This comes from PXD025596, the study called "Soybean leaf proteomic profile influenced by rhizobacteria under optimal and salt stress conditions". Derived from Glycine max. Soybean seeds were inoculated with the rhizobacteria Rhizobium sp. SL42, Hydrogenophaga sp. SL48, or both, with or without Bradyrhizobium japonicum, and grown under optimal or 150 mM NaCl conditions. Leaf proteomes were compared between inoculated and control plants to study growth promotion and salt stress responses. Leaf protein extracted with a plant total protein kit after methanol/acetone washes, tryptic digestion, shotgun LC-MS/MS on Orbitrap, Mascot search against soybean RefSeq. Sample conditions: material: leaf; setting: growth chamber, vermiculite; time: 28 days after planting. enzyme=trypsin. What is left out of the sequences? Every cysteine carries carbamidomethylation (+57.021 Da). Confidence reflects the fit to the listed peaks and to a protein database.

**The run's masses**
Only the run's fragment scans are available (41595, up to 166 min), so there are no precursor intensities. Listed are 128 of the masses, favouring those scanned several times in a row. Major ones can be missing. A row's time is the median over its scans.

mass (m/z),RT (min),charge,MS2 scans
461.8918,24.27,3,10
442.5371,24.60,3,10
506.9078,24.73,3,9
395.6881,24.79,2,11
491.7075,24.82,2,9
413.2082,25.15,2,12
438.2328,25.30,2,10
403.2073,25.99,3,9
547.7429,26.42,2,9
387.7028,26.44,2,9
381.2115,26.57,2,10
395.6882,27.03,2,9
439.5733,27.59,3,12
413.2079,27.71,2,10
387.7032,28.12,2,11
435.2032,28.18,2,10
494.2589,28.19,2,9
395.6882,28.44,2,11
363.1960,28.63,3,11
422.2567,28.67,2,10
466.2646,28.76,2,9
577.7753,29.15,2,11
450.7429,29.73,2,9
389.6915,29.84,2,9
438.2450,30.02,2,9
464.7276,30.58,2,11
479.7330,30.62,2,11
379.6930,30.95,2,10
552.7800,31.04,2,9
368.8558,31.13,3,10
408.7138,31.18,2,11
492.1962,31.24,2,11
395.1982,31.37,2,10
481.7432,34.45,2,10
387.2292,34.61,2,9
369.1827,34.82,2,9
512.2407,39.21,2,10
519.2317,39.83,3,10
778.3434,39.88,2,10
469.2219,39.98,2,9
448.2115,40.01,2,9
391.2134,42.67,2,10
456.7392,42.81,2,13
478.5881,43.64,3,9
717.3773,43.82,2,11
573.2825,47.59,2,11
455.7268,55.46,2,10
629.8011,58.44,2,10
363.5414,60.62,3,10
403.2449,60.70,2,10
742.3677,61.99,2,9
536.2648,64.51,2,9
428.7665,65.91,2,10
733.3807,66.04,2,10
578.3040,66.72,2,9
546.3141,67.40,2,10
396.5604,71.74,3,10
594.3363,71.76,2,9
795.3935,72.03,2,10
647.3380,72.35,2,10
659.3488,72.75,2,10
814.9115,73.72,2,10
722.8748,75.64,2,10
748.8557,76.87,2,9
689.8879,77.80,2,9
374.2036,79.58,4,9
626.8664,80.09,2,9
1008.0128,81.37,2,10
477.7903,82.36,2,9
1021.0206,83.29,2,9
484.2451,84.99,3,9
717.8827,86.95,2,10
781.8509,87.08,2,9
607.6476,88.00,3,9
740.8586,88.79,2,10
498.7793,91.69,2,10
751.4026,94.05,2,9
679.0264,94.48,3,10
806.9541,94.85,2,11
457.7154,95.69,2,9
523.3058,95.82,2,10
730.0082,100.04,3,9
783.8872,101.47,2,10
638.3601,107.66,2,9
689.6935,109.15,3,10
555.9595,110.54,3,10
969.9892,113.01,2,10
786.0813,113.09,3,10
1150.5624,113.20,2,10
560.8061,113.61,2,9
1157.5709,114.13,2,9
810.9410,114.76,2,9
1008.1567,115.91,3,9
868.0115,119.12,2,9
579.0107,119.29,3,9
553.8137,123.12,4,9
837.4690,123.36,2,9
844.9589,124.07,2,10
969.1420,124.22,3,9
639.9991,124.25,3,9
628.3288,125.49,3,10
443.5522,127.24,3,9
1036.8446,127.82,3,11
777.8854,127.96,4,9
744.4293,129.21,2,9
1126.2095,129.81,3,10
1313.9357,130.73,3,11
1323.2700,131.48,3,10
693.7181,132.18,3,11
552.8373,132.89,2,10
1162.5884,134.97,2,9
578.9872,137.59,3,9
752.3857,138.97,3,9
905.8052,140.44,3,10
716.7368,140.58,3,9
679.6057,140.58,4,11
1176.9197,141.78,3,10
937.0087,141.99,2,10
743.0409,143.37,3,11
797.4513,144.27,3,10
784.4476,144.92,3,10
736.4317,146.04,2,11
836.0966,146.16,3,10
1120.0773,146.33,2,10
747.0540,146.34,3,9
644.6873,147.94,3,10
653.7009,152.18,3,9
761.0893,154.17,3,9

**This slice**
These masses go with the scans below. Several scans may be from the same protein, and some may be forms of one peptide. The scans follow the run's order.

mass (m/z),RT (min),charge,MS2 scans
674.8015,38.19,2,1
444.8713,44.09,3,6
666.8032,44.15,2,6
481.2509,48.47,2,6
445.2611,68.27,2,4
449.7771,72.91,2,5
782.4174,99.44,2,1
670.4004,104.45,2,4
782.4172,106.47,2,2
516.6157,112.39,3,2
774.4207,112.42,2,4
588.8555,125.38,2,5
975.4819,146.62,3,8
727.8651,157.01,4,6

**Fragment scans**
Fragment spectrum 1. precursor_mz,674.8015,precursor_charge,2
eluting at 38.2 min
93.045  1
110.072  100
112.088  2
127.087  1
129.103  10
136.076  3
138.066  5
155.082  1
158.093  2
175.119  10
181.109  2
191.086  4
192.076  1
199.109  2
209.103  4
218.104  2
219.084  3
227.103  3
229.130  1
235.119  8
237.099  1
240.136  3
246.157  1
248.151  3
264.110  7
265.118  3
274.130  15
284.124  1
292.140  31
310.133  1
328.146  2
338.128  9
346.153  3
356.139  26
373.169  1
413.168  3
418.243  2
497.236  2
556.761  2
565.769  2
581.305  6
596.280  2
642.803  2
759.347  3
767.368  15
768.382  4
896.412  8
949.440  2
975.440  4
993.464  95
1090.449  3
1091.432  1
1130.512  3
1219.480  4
Ions assigned: {"imm(H)": 110.072, "imm(R-NH3)": 112.088, "imm(Y)": 136.076, "b2-CH4SO": 155.082, "y1-NH3": 158.093, "y1": 175.119, "internal-AH-CO": 181.109, "a2": 191.086, "internal-PE-CO": 199.109, "internal-AH": 209.103, "internal-PE": 227.103, "y2-NH3": 229.130, "internal-HP": 235.119, "y2": 246.157, "internal-PEG": 284.124, "b3-CH4SO": 292.140, "a3": 328.146, "b3-H2O": 338.128, "b3": 356.139, "internal-PEGE": 413.168, "y4": 418.243, "y9 2+": 497.236, "y10-H2O 2+": 556.761, "y10 2+": 565.769, "y5": 581.305, "precursor-CH4SO 2+": 642.803, "y7": 767.368, "y8": 896.412, "y9": 993.464}
Likeliest peptide: M[Oxidation]AHPEGEYATAR (confident, 99%)
Source protein: (S)-2-hydroxy-acid oxidase (LOC100170730, I1MJ29)

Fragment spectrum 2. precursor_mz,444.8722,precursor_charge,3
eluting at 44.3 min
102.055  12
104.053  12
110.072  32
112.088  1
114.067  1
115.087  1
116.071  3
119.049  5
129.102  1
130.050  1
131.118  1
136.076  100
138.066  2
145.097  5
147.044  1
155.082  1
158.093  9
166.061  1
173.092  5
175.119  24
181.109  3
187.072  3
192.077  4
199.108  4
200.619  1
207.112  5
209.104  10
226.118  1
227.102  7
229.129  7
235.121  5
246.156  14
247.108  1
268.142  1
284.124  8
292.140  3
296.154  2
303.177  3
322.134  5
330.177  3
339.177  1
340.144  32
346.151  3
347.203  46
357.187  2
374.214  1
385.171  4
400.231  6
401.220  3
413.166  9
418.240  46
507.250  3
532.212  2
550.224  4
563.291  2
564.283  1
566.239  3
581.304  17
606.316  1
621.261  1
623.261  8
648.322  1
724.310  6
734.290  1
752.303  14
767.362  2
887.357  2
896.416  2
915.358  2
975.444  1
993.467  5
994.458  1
Relative to scan 1, the neutral mass is about 15.99 Da lighter. Shared peaks include that scan's y1, y2, y4, y5, y7, y8 and y9. Moved by the same mass: that scan's b3 to 340.144.
Ions assigned: {"imm(E)": 102.055, "imm(M)": 104.053, "imm(H)": 110.072, "imm(R-NH3)": 112.088, "imm(Y)": 136.076, "internal-AT-CO": 145.097, "internal-AT-H2O": 155.082, "y1-NH3": 158.093, "internal-AT": 173.092, "y1": 175.119, "internal-AH-CO": 181.109, "internal-EG": 187.072, "internal-PE-CO": 199.108, "y4-H2O 2+": 200.619, "internal-AH": 209.104, "internal-PE": 227.102, "y2-NH3": 229.129, "internal-HP": 235.121, "y2": 246.156, "internal-PEG": 284.124, "b3-H2O": 322.134, "y3-NH3": 330.177, "b3": 340.144, "y3": 347.203, "y4-H2O": 400.231, "internal-PEGE": 413.166, "y4": 418.240, "y5-H2O": 563.291, "y5-NH3": 564.283, "b5": 566.239, "y5": 581.304, "b6": 623.261, "a7": 724.310, "b7-H2O": 734.290, "b7": 752.303, "y7": 767.362, "y8": 896.416, "b8": 915.358, "y9-H2O": 975.444, "y9": 993.467}
Likeliest peptide: MAHPEGEYATAR (confident, 99%)
Source protein: (S)-2-hydroxy-acid oxidase (LOC100170730, I1MJ29)

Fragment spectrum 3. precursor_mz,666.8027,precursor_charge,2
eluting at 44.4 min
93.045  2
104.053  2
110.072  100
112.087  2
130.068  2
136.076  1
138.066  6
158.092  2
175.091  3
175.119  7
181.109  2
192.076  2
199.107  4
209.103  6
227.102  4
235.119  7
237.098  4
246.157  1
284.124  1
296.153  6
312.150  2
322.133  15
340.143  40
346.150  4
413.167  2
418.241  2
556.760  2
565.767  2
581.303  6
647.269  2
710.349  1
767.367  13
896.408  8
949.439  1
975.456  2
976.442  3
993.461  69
The same neutral mass as scan 2, at another charge and at about the same time. The peaks in common include that scan's b3, y1, y2, y4, y5, y7, y8 and y9.
Ions assigned: {"imm(M)": 104.053, "imm(H)": 110.072, "imm(R-NH3)": 112.087, "imm(Y)": 136.076, "y1-NH3": 158.092, "a2": 175.091, "y1": 175.119, "internal-AH-CO": 181.109, "internal-PE-CO": 199.107, "internal-AH": 209.103, "internal-PE": 227.102, "internal-HP": 235.119, "y2": 246.157, "internal-PEG": 284.124, "a3": 312.150, "b3-H2O": 322.133, "b3": 340.143, "internal-PEGE": 413.167, "y4": 418.241, "y10-H2O 2+": 556.760, "y10 2+": 565.767, "y5": 581.303, "internal-PEGEYA": 647.269, "y6": 710.349, "y7": 767.367, "y8": 896.408, "y9-H2O": 975.456, "y9-NH3": 976.442, "y9": 993.461}
Likeliest peptide: MAHPEGEYATAR (confident, 99%)
Source protein: (S)-2-hydroxy-acid oxidase (LOC100170730, I1MJ29)

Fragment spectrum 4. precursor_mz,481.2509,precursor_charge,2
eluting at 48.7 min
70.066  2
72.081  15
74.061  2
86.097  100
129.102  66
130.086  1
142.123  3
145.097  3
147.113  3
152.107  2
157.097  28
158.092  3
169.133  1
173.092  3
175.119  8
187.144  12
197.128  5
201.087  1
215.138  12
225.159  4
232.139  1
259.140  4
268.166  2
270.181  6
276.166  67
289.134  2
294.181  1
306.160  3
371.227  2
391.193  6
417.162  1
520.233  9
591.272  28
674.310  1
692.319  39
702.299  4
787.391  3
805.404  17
Ions assigned: {"imm(V)": 72.081, "imm(T)": 74.061, "imm(L/I)": 86.097, "a2": 129.102, "internal-TA-CO": 145.097, "b2": 157.097, "y1-NH3": 158.092, "internal-TA": 173.092, "y1": 175.119, "internal-LT-CO": 187.144, "internal-LT-H2O": 197.128, "internal-AE": 201.087, "internal-LT": 215.138, "y2-NH3": 259.140, "b3": 270.181, "y2": 276.166, "b4": 371.227, "y3": 391.193, "internal-TAED": 417.162, "y4": 520.233, "y5": 591.272, "y6-H2O": 674.310, "y6": 692.319, "y7": 805.404}
Likeliest peptide: GVLTAEDTR (confident, 99%)
Source protein: (S)-2-hydroxy-acid oxidase (LOC100170730, I1MJ29)

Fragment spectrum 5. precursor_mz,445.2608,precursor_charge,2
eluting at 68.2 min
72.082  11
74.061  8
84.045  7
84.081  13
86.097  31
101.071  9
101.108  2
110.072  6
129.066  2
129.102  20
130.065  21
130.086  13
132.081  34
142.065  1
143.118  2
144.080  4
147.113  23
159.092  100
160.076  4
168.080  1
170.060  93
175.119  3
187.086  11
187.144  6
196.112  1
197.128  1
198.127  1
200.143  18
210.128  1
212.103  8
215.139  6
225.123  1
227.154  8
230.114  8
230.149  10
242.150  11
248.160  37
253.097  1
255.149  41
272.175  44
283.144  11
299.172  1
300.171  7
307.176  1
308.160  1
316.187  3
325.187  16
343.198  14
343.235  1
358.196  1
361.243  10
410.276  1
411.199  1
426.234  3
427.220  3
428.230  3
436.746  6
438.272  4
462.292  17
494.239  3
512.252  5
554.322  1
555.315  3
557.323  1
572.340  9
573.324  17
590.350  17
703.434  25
Ions assigned: {"imm(T)": 74.061, "imm(Q-NH3)": 84.045, "imm(K-NH3)": 84.081, "imm(L/I)": 86.097, "imm(Q)": 101.071, "imm(K)": 101.108, "y1-H2O": 129.102, "y1-NH3": 130.086, "y1": 147.113, "imm(W)": 159.092, "internal-TI-CO": 187.144, "internal-TI-H2O": 197.128, "internal-QT-H2O": 212.103, "internal-TI": 215.139, "internal-QT": 230.114, "y2-H2O": 230.149, "internal-LQ": 242.150, "y2": 248.160, "a2": 272.175, "b2": 300.171, "internal-TIT": 316.187, "internal-LQT-H2O": 325.187, "internal-LQT": 343.198, "y3-H2O": 343.235, "y3": 361.243, "b3-NH3": 411.199, "b3": 428.230, "precursor-NH3 2+": 436.746, "y4": 462.292, "b4-NH3": 512.252, "y5-H2O": 572.340, "y5-NH3": 573.324, "y5": 590.350, "y6": 703.434}
Likeliest peptide: WLQTITK (confident, 99%)
Source protein: (S)-2-hydroxy-acid oxidase (LOC100170730, I1MJ29)

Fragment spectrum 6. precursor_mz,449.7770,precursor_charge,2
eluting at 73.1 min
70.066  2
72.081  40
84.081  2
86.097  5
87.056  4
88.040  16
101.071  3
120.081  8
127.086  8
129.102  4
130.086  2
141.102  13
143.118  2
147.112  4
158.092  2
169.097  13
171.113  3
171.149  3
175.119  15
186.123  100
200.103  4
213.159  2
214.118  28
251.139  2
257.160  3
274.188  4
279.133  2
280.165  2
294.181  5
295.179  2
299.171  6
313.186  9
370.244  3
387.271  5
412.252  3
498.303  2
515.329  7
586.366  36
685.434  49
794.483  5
Ions assigned: {"imm(V)": 72.081, "imm(L/I)": 86.097, "a1": 87.056, "imm(Q)": 101.071, "internal-VA-CO": 143.118, "y1-NH3": 158.092, "internal-VA": 171.113, "y1": 175.119, "a2": 186.123, "internal-AQ": 200.103, "internal-LV": 213.159, "b2": 214.118, "y2-NH3": 257.160, "y2": 274.188, "b3-H2O": 295.179, "internal-VAQ": 299.171, "b3": 313.186, "y3-NH3": 370.244, "y3": 387.271, "internal-VAQL": 412.252, "y4-NH3": 498.303, "y4": 515.329, "y5": 586.366, "y6": 685.434}
Likeliest peptide: NVVAQLVR (confident, 99%)
Source protein: (S)-2-hydroxy-acid oxidase (LOC100170730, I1MJ29)

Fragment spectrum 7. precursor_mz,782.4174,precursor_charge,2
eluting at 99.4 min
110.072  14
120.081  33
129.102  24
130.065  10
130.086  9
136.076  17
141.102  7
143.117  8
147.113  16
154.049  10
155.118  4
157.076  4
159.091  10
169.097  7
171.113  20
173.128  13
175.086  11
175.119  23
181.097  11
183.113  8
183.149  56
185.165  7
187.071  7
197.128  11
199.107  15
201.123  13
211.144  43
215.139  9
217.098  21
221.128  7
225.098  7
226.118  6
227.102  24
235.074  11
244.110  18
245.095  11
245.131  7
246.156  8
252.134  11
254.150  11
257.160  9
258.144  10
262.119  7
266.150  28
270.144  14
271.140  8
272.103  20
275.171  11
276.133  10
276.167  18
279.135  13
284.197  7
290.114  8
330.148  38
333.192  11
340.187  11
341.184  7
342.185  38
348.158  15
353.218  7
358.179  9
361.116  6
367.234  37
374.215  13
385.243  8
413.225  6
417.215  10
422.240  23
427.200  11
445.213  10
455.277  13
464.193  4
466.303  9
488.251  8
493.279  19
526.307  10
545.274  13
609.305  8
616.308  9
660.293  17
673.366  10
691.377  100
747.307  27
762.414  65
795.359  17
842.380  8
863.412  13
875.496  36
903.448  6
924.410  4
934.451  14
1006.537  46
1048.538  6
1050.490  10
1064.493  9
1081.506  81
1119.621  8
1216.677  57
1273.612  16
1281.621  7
Ions assigned: {"imm(F)": 120.081, "y1-H2O": 129.102, "y1-NH3": 130.086, "y1": 147.113, "a2": 173.128, "b2-H2O": 183.113, "b2": 201.123, "internal-APT-H2O": 252.134, "y2-H2O": 257.160, "y2-NH3": 258.144, "internal-APT": 270.144, "y2": 275.171, "b3-H2O": 330.148, "internal-APTA": 341.184, "internal-PIM": 342.185, "b3": 348.158, "internal-M[Oxidation]PI": 358.179, "a4": 417.215, "y3": 422.240, "b4-H2O": 427.200, "b4": 445.213, "y4": 493.279, "internal-PIMIA": 526.307, "internal-PTAFQ": 545.274, "y6-H2O": 673.366, "y6": 691.377, "y7": 762.414, "y8": 875.496, "y9": 1006.537, "y10": 1119.621, "y11": 1216.677}
Likeliest peptide: ISM[Oxidation]PIMIAPTAFQK (confident, 99%)
Source protein: (S)-2-hydroxy-acid oxidase (LOC100170730, I1MJ29)

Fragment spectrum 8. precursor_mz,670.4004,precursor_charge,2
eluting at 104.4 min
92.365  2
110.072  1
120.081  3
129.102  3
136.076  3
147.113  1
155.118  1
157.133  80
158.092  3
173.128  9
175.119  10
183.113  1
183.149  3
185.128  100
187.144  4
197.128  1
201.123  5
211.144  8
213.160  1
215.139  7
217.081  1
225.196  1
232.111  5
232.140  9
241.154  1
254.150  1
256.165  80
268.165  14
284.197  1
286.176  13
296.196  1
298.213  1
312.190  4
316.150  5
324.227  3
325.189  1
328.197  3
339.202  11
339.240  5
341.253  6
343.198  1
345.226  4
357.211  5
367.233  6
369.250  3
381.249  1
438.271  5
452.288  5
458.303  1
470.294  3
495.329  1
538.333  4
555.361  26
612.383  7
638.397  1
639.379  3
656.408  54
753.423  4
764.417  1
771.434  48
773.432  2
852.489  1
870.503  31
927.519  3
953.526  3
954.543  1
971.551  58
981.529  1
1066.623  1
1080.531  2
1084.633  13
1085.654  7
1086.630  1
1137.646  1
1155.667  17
Ions assigned: {"a2": 157.133, "y1-NH3": 158.092, "internal-TV-CO": 173.128, "y1": 175.119, "internal-TV-H2O": 183.113, "internal-PI-CO": 183.149, "b2": 185.128, "internal-LT-CO": 187.144, "internal-LT-H2O": 197.128, "internal-TV": 201.123, "internal-PI": 211.144, "internal-LT": 215.139, "internal-DT": 217.081, "y2": 232.140, "b3": 256.165, "internal-ALT-H2O": 268.165, "internal-ILG": 284.197, "internal-ALT": 286.176, "internal-IAL": 298.213, "internal-TPI": 312.190, "internal-TVD": 316.150, "internal-PIL": 324.227, "y3-NH3": 328.197, "a4": 341.253, "y3": 345.226, "b4": 369.250, "internal-PILG": 381.249, "b5-H2O": 452.288, "y4": 458.303, "b5": 470.294, "y5-NH3": 538.333, "y5": 555.361, "y6-H2O": 638.397, "y6-NH3": 639.379, "y6": 656.408, "y7-H2O": 753.423, "y7": 771.434, "y8-H2O": 852.489, "y8": 870.503, "y9": 971.551, "y10-H2O": 1066.623, "y10": 1084.633, "y11": 1155.667}
Likeliest peptide: AIALTVDTPILGR (confident, 99%)
Source protein: (S)-2-hydroxy-acid oxidase (LOC100170730, I1MJ29)

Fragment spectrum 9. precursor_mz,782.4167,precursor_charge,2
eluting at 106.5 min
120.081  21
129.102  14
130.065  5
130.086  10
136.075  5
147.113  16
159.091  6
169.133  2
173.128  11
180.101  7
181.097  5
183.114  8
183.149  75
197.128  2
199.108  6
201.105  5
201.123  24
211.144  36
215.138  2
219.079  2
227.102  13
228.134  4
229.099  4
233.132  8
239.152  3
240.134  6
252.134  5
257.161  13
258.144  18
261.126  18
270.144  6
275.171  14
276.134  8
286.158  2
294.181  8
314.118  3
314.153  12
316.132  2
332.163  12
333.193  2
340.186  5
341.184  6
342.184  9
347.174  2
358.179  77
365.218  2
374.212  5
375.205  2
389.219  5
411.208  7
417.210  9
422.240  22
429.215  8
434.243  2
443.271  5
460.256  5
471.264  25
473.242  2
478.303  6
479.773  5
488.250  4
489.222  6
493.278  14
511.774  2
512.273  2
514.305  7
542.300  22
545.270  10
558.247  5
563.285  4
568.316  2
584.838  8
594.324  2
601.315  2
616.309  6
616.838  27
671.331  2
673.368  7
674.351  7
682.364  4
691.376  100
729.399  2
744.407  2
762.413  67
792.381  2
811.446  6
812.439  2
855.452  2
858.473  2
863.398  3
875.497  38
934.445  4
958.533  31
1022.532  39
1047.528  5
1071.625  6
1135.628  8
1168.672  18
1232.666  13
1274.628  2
Same precursor as scan 7, but 7 min later. A modification may sit on another residue here, which would move the fragments between the two sites. Recurring here: that scan's b2, y1, y2, y3, y4, y6, y7 and y8.
Ions assigned: {"imm(F)": 120.081, "y1-H2O": 129.102, "y1-NH3": 130.086, "y1": 147.113, "a2": 173.128, "internal-PT-H2O": 181.097, "b2-H2O": 183.114, "internal-PI-CO": 183.149, "internal-PT": 199.108, "internal-MP-CO": 201.105, "b2": 201.123, "internal-PI": 211.144, "internal-SM": 219.079, "internal-MP": 229.099, "internal-IM[Oxidation]-CO": 233.132, "internal-APT-H2O": 252.134, "y2-H2O": 257.161, "y2-NH3": 258.144, "internal-IM[Oxidation]": 261.126, "internal-APT": 270.144, "y2": 275.171, "internal-FQ": 276.134, "b3-H2O": 314.153, "internal-SMP": 316.132, "b3": 332.163, "internal-APTA": 341.184, "internal-MPI": 342.184, "internal-AFQ": 347.174, "internal-PIM[Oxidation]": 358.179, "internal-IM[Oxidation]I": 374.212, "b4-H2O": 411.208, "internal-PTAF": 417.210, "y3": 422.240, "b4": 429.215, "internal-PIM[Oxidation]I": 471.264, "y9-CH4SO 2+": 479.773, "internal-MPIM[Oxidation]": 489.222, "y4": 493.278, "y9 2+": 511.774, "y9 2+ 13C": 512.273, "a5": 514.305, "b5": 542.300, "internal-PTAFQ": 545.270, "y10 2+": 568.316, "y11-CH4SO 2+": 584.838, "y5": 594.324, "y11 2+": 616.838, "y6-H2O": 673.368, "y6-NH3": 674.351, "y12 2+": 682.364, "y6": 691.376, "y7-H2O": 744.407, "y7": 762.413, "b8-H2O": 855.452, "y8-NH3": 858.473, "y8": 875.497, "y9-CH4SO": 958.533, "y9": 1022.532, "y10-CH4SO": 1071.625, "y11-CH4SO": 1168.672, "y11": 1232.666}
Likeliest peptide: ISMPIM[Oxidation]IAPTAFQK (confident, 99%)
Source protein: (S)-2-hydroxy-acid oxidase (LOC100170730, I1MJ29)

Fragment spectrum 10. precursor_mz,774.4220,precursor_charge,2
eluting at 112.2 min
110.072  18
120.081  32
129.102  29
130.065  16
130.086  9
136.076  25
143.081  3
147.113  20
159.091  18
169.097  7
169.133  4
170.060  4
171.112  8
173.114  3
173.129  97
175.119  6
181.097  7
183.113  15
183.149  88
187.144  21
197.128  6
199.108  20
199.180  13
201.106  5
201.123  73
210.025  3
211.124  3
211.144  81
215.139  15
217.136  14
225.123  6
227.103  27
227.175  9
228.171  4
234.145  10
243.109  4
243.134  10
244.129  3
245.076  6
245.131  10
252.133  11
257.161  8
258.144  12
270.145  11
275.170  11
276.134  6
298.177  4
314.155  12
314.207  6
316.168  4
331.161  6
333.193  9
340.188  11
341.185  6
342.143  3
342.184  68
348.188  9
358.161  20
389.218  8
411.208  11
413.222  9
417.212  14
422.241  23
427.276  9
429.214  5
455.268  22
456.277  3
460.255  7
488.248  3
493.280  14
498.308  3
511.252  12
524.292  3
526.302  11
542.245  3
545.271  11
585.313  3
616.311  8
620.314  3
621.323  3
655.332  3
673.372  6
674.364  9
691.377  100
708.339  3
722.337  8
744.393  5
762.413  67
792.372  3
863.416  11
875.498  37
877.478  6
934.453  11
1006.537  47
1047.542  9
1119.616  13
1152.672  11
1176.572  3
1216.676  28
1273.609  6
Relative to scan 9, the neutral mass is about 15.99 Da lighter. Recurring here: scan 9's b4, y1, y2, y3, y4, y6, y7 and y8. Shifted by that mass, divided by the ion's charge: that scan's y9 to 1006.537, y11 to 1216.676, y12 2+ to 674.364.
Ions assigned: {"imm(F)": 120.081, "y1-H2O": 129.102, "y1-NH3": 130.086, "y1": 147.113, "internal-AP": 169.097, "internal-PT-CO": 171.112, "a2": 173.129, "internal-PT-H2O": 181.097, "b2-H2O": 183.113, "internal-PI-CO": 183.149, "internal-PT": 199.108, "b2": 201.123, "internal-PI": 211.144, "internal-IM-CO": 217.136, "internal-IM": 245.131, "internal-APT-H2O": 252.133, "y2-H2O": 257.161, "y2-NH3": 258.144, "internal-APT": 270.145, "y2": 275.170, "internal-FQ": 276.134, "b3-H2O": 314.155, "internal-MIA": 316.168, "internal-MPI": 342.184, "b4-H2O": 411.208, "internal-MIAP": 413.222, "internal-PTAF": 417.212, "y3": 422.241, "b4": 429.214, "internal-PIMI": 455.268, "y4": 493.280, "b5-H2O": 524.292, "internal-PIMIA": 526.302, "internal-PTAFQ": 545.271, "b6-H2O": 655.332, "y6-H2O": 673.372, "y12 2+": 674.364, "y6": 691.377, "y7": 762.413, "y8": 875.498, "y9": 1006.537, "y10": 1119.616, "y11": 1216.676}
Likeliest peptide: ISMPIMIAPTAFQK (confident, 99%)
Source protein: (S)-2-hydroxy-acid oxidase (LOC100170730, I1MJ29)

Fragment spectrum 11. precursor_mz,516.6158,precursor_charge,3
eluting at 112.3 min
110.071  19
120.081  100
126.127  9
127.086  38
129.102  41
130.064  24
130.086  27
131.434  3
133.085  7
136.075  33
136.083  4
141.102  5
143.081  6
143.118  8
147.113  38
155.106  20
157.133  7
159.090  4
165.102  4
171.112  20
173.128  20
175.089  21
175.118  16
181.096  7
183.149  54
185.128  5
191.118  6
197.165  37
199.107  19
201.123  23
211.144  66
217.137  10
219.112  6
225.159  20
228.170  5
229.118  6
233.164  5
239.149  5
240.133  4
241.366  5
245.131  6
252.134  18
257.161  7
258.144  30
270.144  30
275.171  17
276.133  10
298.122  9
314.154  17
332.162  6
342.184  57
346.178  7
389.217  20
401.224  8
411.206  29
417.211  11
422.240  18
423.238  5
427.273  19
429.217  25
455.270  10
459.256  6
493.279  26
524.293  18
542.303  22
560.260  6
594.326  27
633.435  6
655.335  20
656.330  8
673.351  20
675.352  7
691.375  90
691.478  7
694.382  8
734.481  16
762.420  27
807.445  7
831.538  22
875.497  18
The same neutral mass as scan 10, at another charge and at about the same time. Shared peaks include scan 10's b4, y1, y2, y3, y4, y6, y7 and y8.
Ions assigned: {"imm(F)": 120.081, "y1-H2O": 129.102, "y1-NH3": 130.086, "y1": 147.113, "internal-IA-CO": 157.133, "internal-PT-CO": 171.112, "a2": 173.128, "internal-PT-H2O": 181.096, "internal-PI-CO": 183.149, "internal-IA": 185.128, "internal-AF-CO": 191.118, "internal-PT": 199.107, "b2": 201.123, "internal-PI": 211.144, "internal-IM-CO": 217.137, "internal-AF": 219.112, "internal-IM": 245.131, "internal-APT-H2O": 252.134, "y2-H2O": 257.161, "y2-NH3": 258.144, "internal-APT": 270.144, "y2": 275.171, "internal-FQ": 276.133, "b3-H2O": 314.154, "b3": 332.162, "internal-MPI": 342.184, "a4": 401.224, "b4-H2O": 411.206, "internal-PTAF": 417.211, "y3": 422.240, "b4": 429.217, "internal-PIMI": 455.270, "y4": 493.279, "b5-H2O": 524.293, "b5": 542.303, "y5": 594.326, "b6-H2O": 655.335, "b6": 673.351, "y6": 691.375, "y7": 762.420, "y8": 875.497}
Likeliest peptide: ISMPIMIAPTAFQK (confident, 99%)
Source protein: (S)-2-hydroxy-acid oxidase (LOC100170730, I1MJ29)

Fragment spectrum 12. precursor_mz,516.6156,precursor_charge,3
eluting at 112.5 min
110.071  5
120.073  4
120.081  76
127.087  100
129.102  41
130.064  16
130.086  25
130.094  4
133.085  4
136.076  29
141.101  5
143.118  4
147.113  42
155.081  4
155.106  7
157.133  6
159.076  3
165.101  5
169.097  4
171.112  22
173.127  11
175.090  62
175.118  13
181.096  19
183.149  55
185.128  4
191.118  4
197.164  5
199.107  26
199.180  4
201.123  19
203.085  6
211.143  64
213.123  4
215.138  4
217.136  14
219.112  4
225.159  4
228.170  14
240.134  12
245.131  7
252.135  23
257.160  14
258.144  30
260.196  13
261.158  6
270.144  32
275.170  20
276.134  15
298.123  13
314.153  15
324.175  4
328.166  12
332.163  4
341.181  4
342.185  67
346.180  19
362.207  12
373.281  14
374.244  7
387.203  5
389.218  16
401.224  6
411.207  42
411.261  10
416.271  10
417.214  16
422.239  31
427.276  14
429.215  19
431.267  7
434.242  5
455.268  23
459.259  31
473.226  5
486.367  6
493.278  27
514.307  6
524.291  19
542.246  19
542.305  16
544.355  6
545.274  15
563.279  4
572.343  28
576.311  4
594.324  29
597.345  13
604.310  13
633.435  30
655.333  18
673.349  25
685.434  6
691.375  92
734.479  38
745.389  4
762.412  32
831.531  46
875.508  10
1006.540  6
Same precursor as scan 11 and at about the same time. The peaks in common include scan 11's y1, y2, y3, y4, y5, y6, y7 and y8.
Ions assigned: {"imm(F)": 120.081, "y1-H2O": 129.102, "y1-NH3": 130.086, "y1": 147.113, "a2": 173.127, "b2": 201.123, "internal-APT-H2O": 252.135, "y2-H2O": 257.160, "y2-NH3": 258.144, "internal-APT": 270.144, "y2": 275.170, "b3-H2O": 314.153, "b3": 332.163, "internal-APTA": 341.181, "internal-MPI": 342.185, "a4": 401.224, "b4-H2O": 411.207, "internal-PTAF": 417.214, "y3": 422.239, "b4": 429.215, "internal-PIMI": 455.268, "internal-MPIM": 473.226, "y4": 493.278, "a5": 514.307, "b5-H2O": 524.291, "b5": 542.305, "internal-PTAFQ": 545.274, "y5-H2O": 576.311, "y5": 594.324, "b6-H2O": 655.333, "b6": 673.349, "y6": 691.375, "y7-NH3": 745.389, "y7": 762.412, "y8": 875.508, "y9": 1006.540}
Likeliest peptide: ISMPIMIAPTAFQK (confident, 99%)
Source protein: (S)-2-hydroxy-acid oxidase (LOC100170730, I1MJ29)

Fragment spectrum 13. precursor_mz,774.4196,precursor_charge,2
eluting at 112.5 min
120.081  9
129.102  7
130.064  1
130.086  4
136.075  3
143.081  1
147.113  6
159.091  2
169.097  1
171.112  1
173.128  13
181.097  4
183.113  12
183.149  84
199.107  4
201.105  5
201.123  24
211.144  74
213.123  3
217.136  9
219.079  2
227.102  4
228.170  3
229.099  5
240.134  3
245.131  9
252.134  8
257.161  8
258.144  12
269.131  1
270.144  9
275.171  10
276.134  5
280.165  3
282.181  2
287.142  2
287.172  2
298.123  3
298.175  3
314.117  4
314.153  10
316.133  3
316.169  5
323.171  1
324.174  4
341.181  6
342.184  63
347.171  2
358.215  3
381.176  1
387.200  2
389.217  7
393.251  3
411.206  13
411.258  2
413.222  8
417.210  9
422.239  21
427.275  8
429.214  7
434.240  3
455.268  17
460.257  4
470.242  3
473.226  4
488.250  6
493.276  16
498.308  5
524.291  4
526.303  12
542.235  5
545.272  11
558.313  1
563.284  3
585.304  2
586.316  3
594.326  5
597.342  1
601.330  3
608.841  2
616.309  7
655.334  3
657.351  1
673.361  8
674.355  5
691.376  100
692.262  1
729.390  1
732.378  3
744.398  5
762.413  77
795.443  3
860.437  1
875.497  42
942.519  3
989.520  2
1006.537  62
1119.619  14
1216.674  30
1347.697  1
The same neutral mass as scan 12, at another charge and at about the same time. Recurring here: that scan's y2, y3, y4, y5, y6, y7, y8 and y9.
Ions assigned: {"imm(F)": 120.081, "y1-H2O": 129.102, "y1-NH3": 130.086, "y1": 147.113, "internal-AP": 169.097, "internal-PT-CO": 171.112, "a2": 173.128, "internal-PT-H2O": 181.097, "b2-H2O": 183.113, "internal-PI-CO": 183.149, "internal-PT": 199.107, "internal-MP-CO": 201.105, "b2": 201.123, "internal-PI": 211.144, "internal-IM-CO": 217.136, "internal-SM": 219.079, "internal-MP": 229.099, "internal-IM": 245.131, "internal-APT-H2O": 252.134, "y2-H2O": 257.161, "y2-NH3": 258.144, "internal-APT": 270.144, "y2": 275.171, "internal-FQ": 276.134, "internal-IAP": 282.181, "internal-SMP-H2O": 298.123, "b3-H2O": 314.153, "internal-SMP": 316.133, "internal-MIA": 316.169, "internal-APTA": 341.181, "internal-MPI": 342.184, "internal-AFQ": 347.171, "internal-IMI": 358.215, "b4-H2O": 411.206, "internal-MIAP": 413.222, "internal-PTAF": 417.210, "y3": 422.239, "b4": 429.214, "internal-PIMI": 455.268, "internal-MPIM": 473.226, "y4": 493.276, "b5-H2O": 524.291, "internal-PIMIA": 526.303, "internal-PTAFQ": 545.272, "y5": 594.326, "y11 2+": 608.841, "b6-H2O": 655.334, "y6-H2O": 673.361, "y12 2+": 674.355, "y6": 691.376, "y7-H2O": 744.398, "y7": 762.413, "y8": 875.497, "y9": 1006.537, "y10": 1119.619, "y11": 1216.674}
Likeliest peptide: ISMPIMIAPTAFQK (confident, 99%)
Source protein: (S)-2-hydroxy-acid oxidase (LOC100170730, I1MJ29)

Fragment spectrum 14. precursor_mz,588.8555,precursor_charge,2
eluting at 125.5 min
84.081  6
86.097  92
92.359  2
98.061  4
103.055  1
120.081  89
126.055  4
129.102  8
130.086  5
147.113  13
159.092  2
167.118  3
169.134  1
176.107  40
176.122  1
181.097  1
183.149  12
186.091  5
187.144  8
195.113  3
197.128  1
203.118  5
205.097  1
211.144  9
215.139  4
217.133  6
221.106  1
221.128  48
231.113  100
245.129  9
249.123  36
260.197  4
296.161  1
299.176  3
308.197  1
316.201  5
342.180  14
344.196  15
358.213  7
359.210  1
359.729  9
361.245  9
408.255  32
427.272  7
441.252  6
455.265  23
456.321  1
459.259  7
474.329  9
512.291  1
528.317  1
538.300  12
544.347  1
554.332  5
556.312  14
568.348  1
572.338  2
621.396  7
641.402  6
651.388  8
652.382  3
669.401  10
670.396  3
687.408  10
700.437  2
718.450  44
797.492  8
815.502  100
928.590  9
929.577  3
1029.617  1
Ions assigned: {"imm(K-NH3)": 84.081, "imm(L/I)": 86.097, "imm(F)": 120.081, "y1-H2O": 129.102, "y1-NH3": 130.086, "y1": 147.113, "internal-PP-CO": 167.118, "internal-LP-CO": 183.149, "internal-TL-CO": 187.144, "internal-PP": 195.113, "internal-TL-H2O": 197.128, "internal-LP": 211.144, "internal-TL": 215.139, "internal-PF-CO": 217.133, "a2": 221.128, "b2-H2O": 231.113, "internal-PF": 245.129, "b2": 249.123, "y2": 260.197, "internal-LPP": 308.197, "internal-PPF": 342.180, "b3-H2O": 344.196, "internal-PFL": 358.213, "y6 2+": 359.729, "y3": 361.245, "y7 2+": 408.255, "b4-H2O": 441.252, "internal-LPPF": 455.265, "y4-H2O": 456.321, "b4": 459.259, "y4": 474.329, "a5": 528.317, "b5-H2O": 538.300, "b5": 556.312, "y5": 621.396, "internal-PPFLTL": 669.401, "y6-H2O": 700.437, "y6": 718.450, "y7-H2O": 797.492, "y7": 815.502, "y8": 928.590}
Likeliest peptide: FTLPPFLTLK (confident, 99%)
Source protein: (S)-2-hydroxy-acid oxidase (LOC100170730, I1MJ29)

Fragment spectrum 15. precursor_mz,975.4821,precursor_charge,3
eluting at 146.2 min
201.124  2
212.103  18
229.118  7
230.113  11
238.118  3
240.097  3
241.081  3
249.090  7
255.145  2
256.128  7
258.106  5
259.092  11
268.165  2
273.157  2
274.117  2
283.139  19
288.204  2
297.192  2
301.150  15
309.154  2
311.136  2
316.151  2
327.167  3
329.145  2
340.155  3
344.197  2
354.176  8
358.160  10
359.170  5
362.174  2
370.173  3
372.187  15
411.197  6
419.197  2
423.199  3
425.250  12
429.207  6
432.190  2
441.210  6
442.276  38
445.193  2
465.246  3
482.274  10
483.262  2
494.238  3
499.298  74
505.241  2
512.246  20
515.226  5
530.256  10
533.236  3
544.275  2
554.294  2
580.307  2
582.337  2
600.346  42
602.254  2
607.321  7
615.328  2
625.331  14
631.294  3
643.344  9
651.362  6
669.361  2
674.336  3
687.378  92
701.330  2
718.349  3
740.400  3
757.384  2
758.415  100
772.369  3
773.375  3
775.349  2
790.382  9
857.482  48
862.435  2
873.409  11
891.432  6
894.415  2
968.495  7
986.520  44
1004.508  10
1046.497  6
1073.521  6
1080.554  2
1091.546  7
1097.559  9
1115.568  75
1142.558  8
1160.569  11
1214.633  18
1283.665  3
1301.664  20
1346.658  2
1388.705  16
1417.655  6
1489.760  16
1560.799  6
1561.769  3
Ions assigned: {"internal-LS": 201.124, "b3-H2O": 212.103, "internal-VE": 229.118, "b3": 230.113, "internal-TGP-H2O": 238.118, "internal-EE-H2O": 241.081, "internal-M[Oxidation]T": 249.090, "internal-TGP": 256.128, "internal-EE": 259.092, "internal-PGI": 268.165, "a4": 273.157, "internal-SW": 274.117, "b4-H2O": 283.139, "y2": 288.204, "b4": 301.150, "internal-SVE": 316.151, "y7 2+": 344.197, "b5-H2O": 354.176, "internal-VEE": 358.160, "internal-WAT": 359.170, "internal-TIM[Oxidation]": 362.174, "b5": 372.187, "b6-H2O": 411.197, "internal-GTIM[Oxidation]": 419.197, "y4-NH3": 425.250, "b6": 429.207, "internal-SSWA": 432.190, "y4": 442.276, "internal-SVEE": 445.193, "y5-NH3": 482.274, "y5": 499.298, "b7-H2O": 512.246, "b7": 530.256, "y6-H2O": 582.337, "y6": 600.346, "b8-H2O": 625.331, "b8": 643.344, "y7-H2O": 669.361, "y7": 687.378, "y8-H2O": 740.400, "y8": 758.415, "b9-H2O": 772.369, "b9-H2O 13C": 773.375, "b9": 790.382, "y9": 857.482, "b10-H2O": 873.409, "b10": 891.432, "y10": 986.520, "b11": 1004.508, "b12-H2O": 1073.521, "b12": 1091.546, "y11-H2O": 1097.559, "y11": 1115.568, "b13-H2O": 1160.569, "y12": 1214.633, "y13-H2O": 1283.665, "y13": 1301.664, "b14-H2O": 1346.658, "y14": 1388.705, "b15-H2O": 1417.655, "y15": 1489.760, "y16": 1560.799}
Likeliest peptide: AASAAGTIM[Oxidation]TLSSWATSSVEEVASTGPGIR (confident, 99%)
Source protein: (S)-2-hydroxy-acid oxidase (LOC100170730, I1MJ29)

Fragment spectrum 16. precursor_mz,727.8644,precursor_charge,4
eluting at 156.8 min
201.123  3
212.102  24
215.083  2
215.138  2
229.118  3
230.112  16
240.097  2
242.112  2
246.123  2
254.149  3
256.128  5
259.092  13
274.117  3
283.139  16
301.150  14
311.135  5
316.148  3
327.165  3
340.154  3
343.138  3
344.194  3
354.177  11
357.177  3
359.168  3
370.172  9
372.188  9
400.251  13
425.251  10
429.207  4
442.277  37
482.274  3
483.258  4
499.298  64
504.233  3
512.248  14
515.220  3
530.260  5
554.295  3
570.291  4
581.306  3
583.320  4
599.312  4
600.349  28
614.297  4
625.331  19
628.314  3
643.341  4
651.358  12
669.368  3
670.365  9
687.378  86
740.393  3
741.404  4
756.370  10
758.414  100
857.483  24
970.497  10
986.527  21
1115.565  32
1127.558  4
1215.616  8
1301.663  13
Against scan 15, the neutral mass is about 16.00 Da lighter. Recurring here: that scan's y6, y7, y7 2+, y8, y9, y10, y11 and y13.
Ions assigned: {"internal-LS": 201.123, "b3-H2O": 212.102, "internal-TI": 215.138, "internal-VE": 229.118, "b3": 230.112, "internal-SW-CO": 246.123, "internal-TGP": 256.128, "internal-EE": 259.092, "internal-SW": 274.117, "b4-H2O": 283.139, "b4": 301.150, "internal-SVE": 316.148, "y7 2+": 344.194, "b5-H2O": 354.177, "b5": 372.188, "y4-NH3": 425.251, "b6": 429.207, "y4": 442.277, "y5-NH3": 482.274, "y5": 499.298, "b7-H2O": 512.248, "b7": 530.260, "y6-NH3": 583.320, "y12-NH3 2+": 599.312, "y6": 600.349, "b8-H2O": 625.331, "b8": 643.341, "y7-H2O": 669.368, "y7": 687.378, "b9-H2O": 756.370, "y8": 758.414, "y9": 857.483, "b11-H2O": 970.497, "y10": 986.527, "y11": 1115.565, "y13": 1301.663}
Likeliest peptide: AASAAGTIMTLSSWATSSVEEVASTGPGIR (confident, 99%)
Source protein: (S)-2-hydroxy-acid oxidase (LOC100170730, I1MJ29)

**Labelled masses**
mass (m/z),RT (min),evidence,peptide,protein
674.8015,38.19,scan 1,M[Oxidation]AHPEGEYATAR,(S)-2-hydroxy-acid oxidase (I1MJ29)
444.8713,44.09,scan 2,MAHPEGEYATAR,(S)-2-hydroxy-acid oxidase (I1MJ29)
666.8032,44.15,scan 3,MAHPEGEYATAR,(S)-2-hydroxy-acid oxidase (I1MJ29)
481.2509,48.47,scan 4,GVLTAEDTR,(S)-2-hydroxy-acid oxidase (I1MJ29)
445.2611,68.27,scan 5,WLQTITK,(S)-2-hydroxy-acid oxidase (I1MJ29)
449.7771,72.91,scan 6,NVVAQLVR,(S)-2-hydroxy-acid oxidase (I1MJ29)
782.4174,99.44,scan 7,ISM[Oxidation]PIMIAPTAFQK,(S)-2-hydroxy-acid oxidase (I1MJ29)
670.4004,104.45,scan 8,AIALTVDTPILGR,(S)-2-hydroxy-acid oxidase (I1MJ29)
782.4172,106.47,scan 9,ISMPIM[Oxidation]IAPTAFQK,(S)-2-hydroxy-acid oxidase (I1MJ29)
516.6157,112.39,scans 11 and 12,ISMPIMIAPTAFQK,(S)-2-hydroxy-acid oxidase (I1MJ29)
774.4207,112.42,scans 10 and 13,ISMPIMIAPTAFQK,(S)-2-hydroxy-acid oxidase (I1MJ29)
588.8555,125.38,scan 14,FTLPPFLTLK,(S)-2-hydroxy-acid oxidase (I1MJ29)
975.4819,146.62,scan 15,AASAAGTIM[Oxidation]TLSSWATSSVEEVASTGPGIR,(S)-2-hydroxy-acid oxidase (I1MJ29)
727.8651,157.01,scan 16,AASAAGTIMTLSSWATSSVEEVASTGPGIR,(S)-2-hydroxy-acid oxidase (I1MJ29)

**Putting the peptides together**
- Scans 1, 2, 3, 4, 5, 6, 7, 8, 9, 10, 11, 12, 13, 14, 15 and 16: 8 peptides of (S)-2-hydroxy-acid oxidase (LOC100170730, I1MJ29). These scans cover residues 69-124, 135-142, 151-163, 172-181, 218-224 and 231-239 of its 371 residues.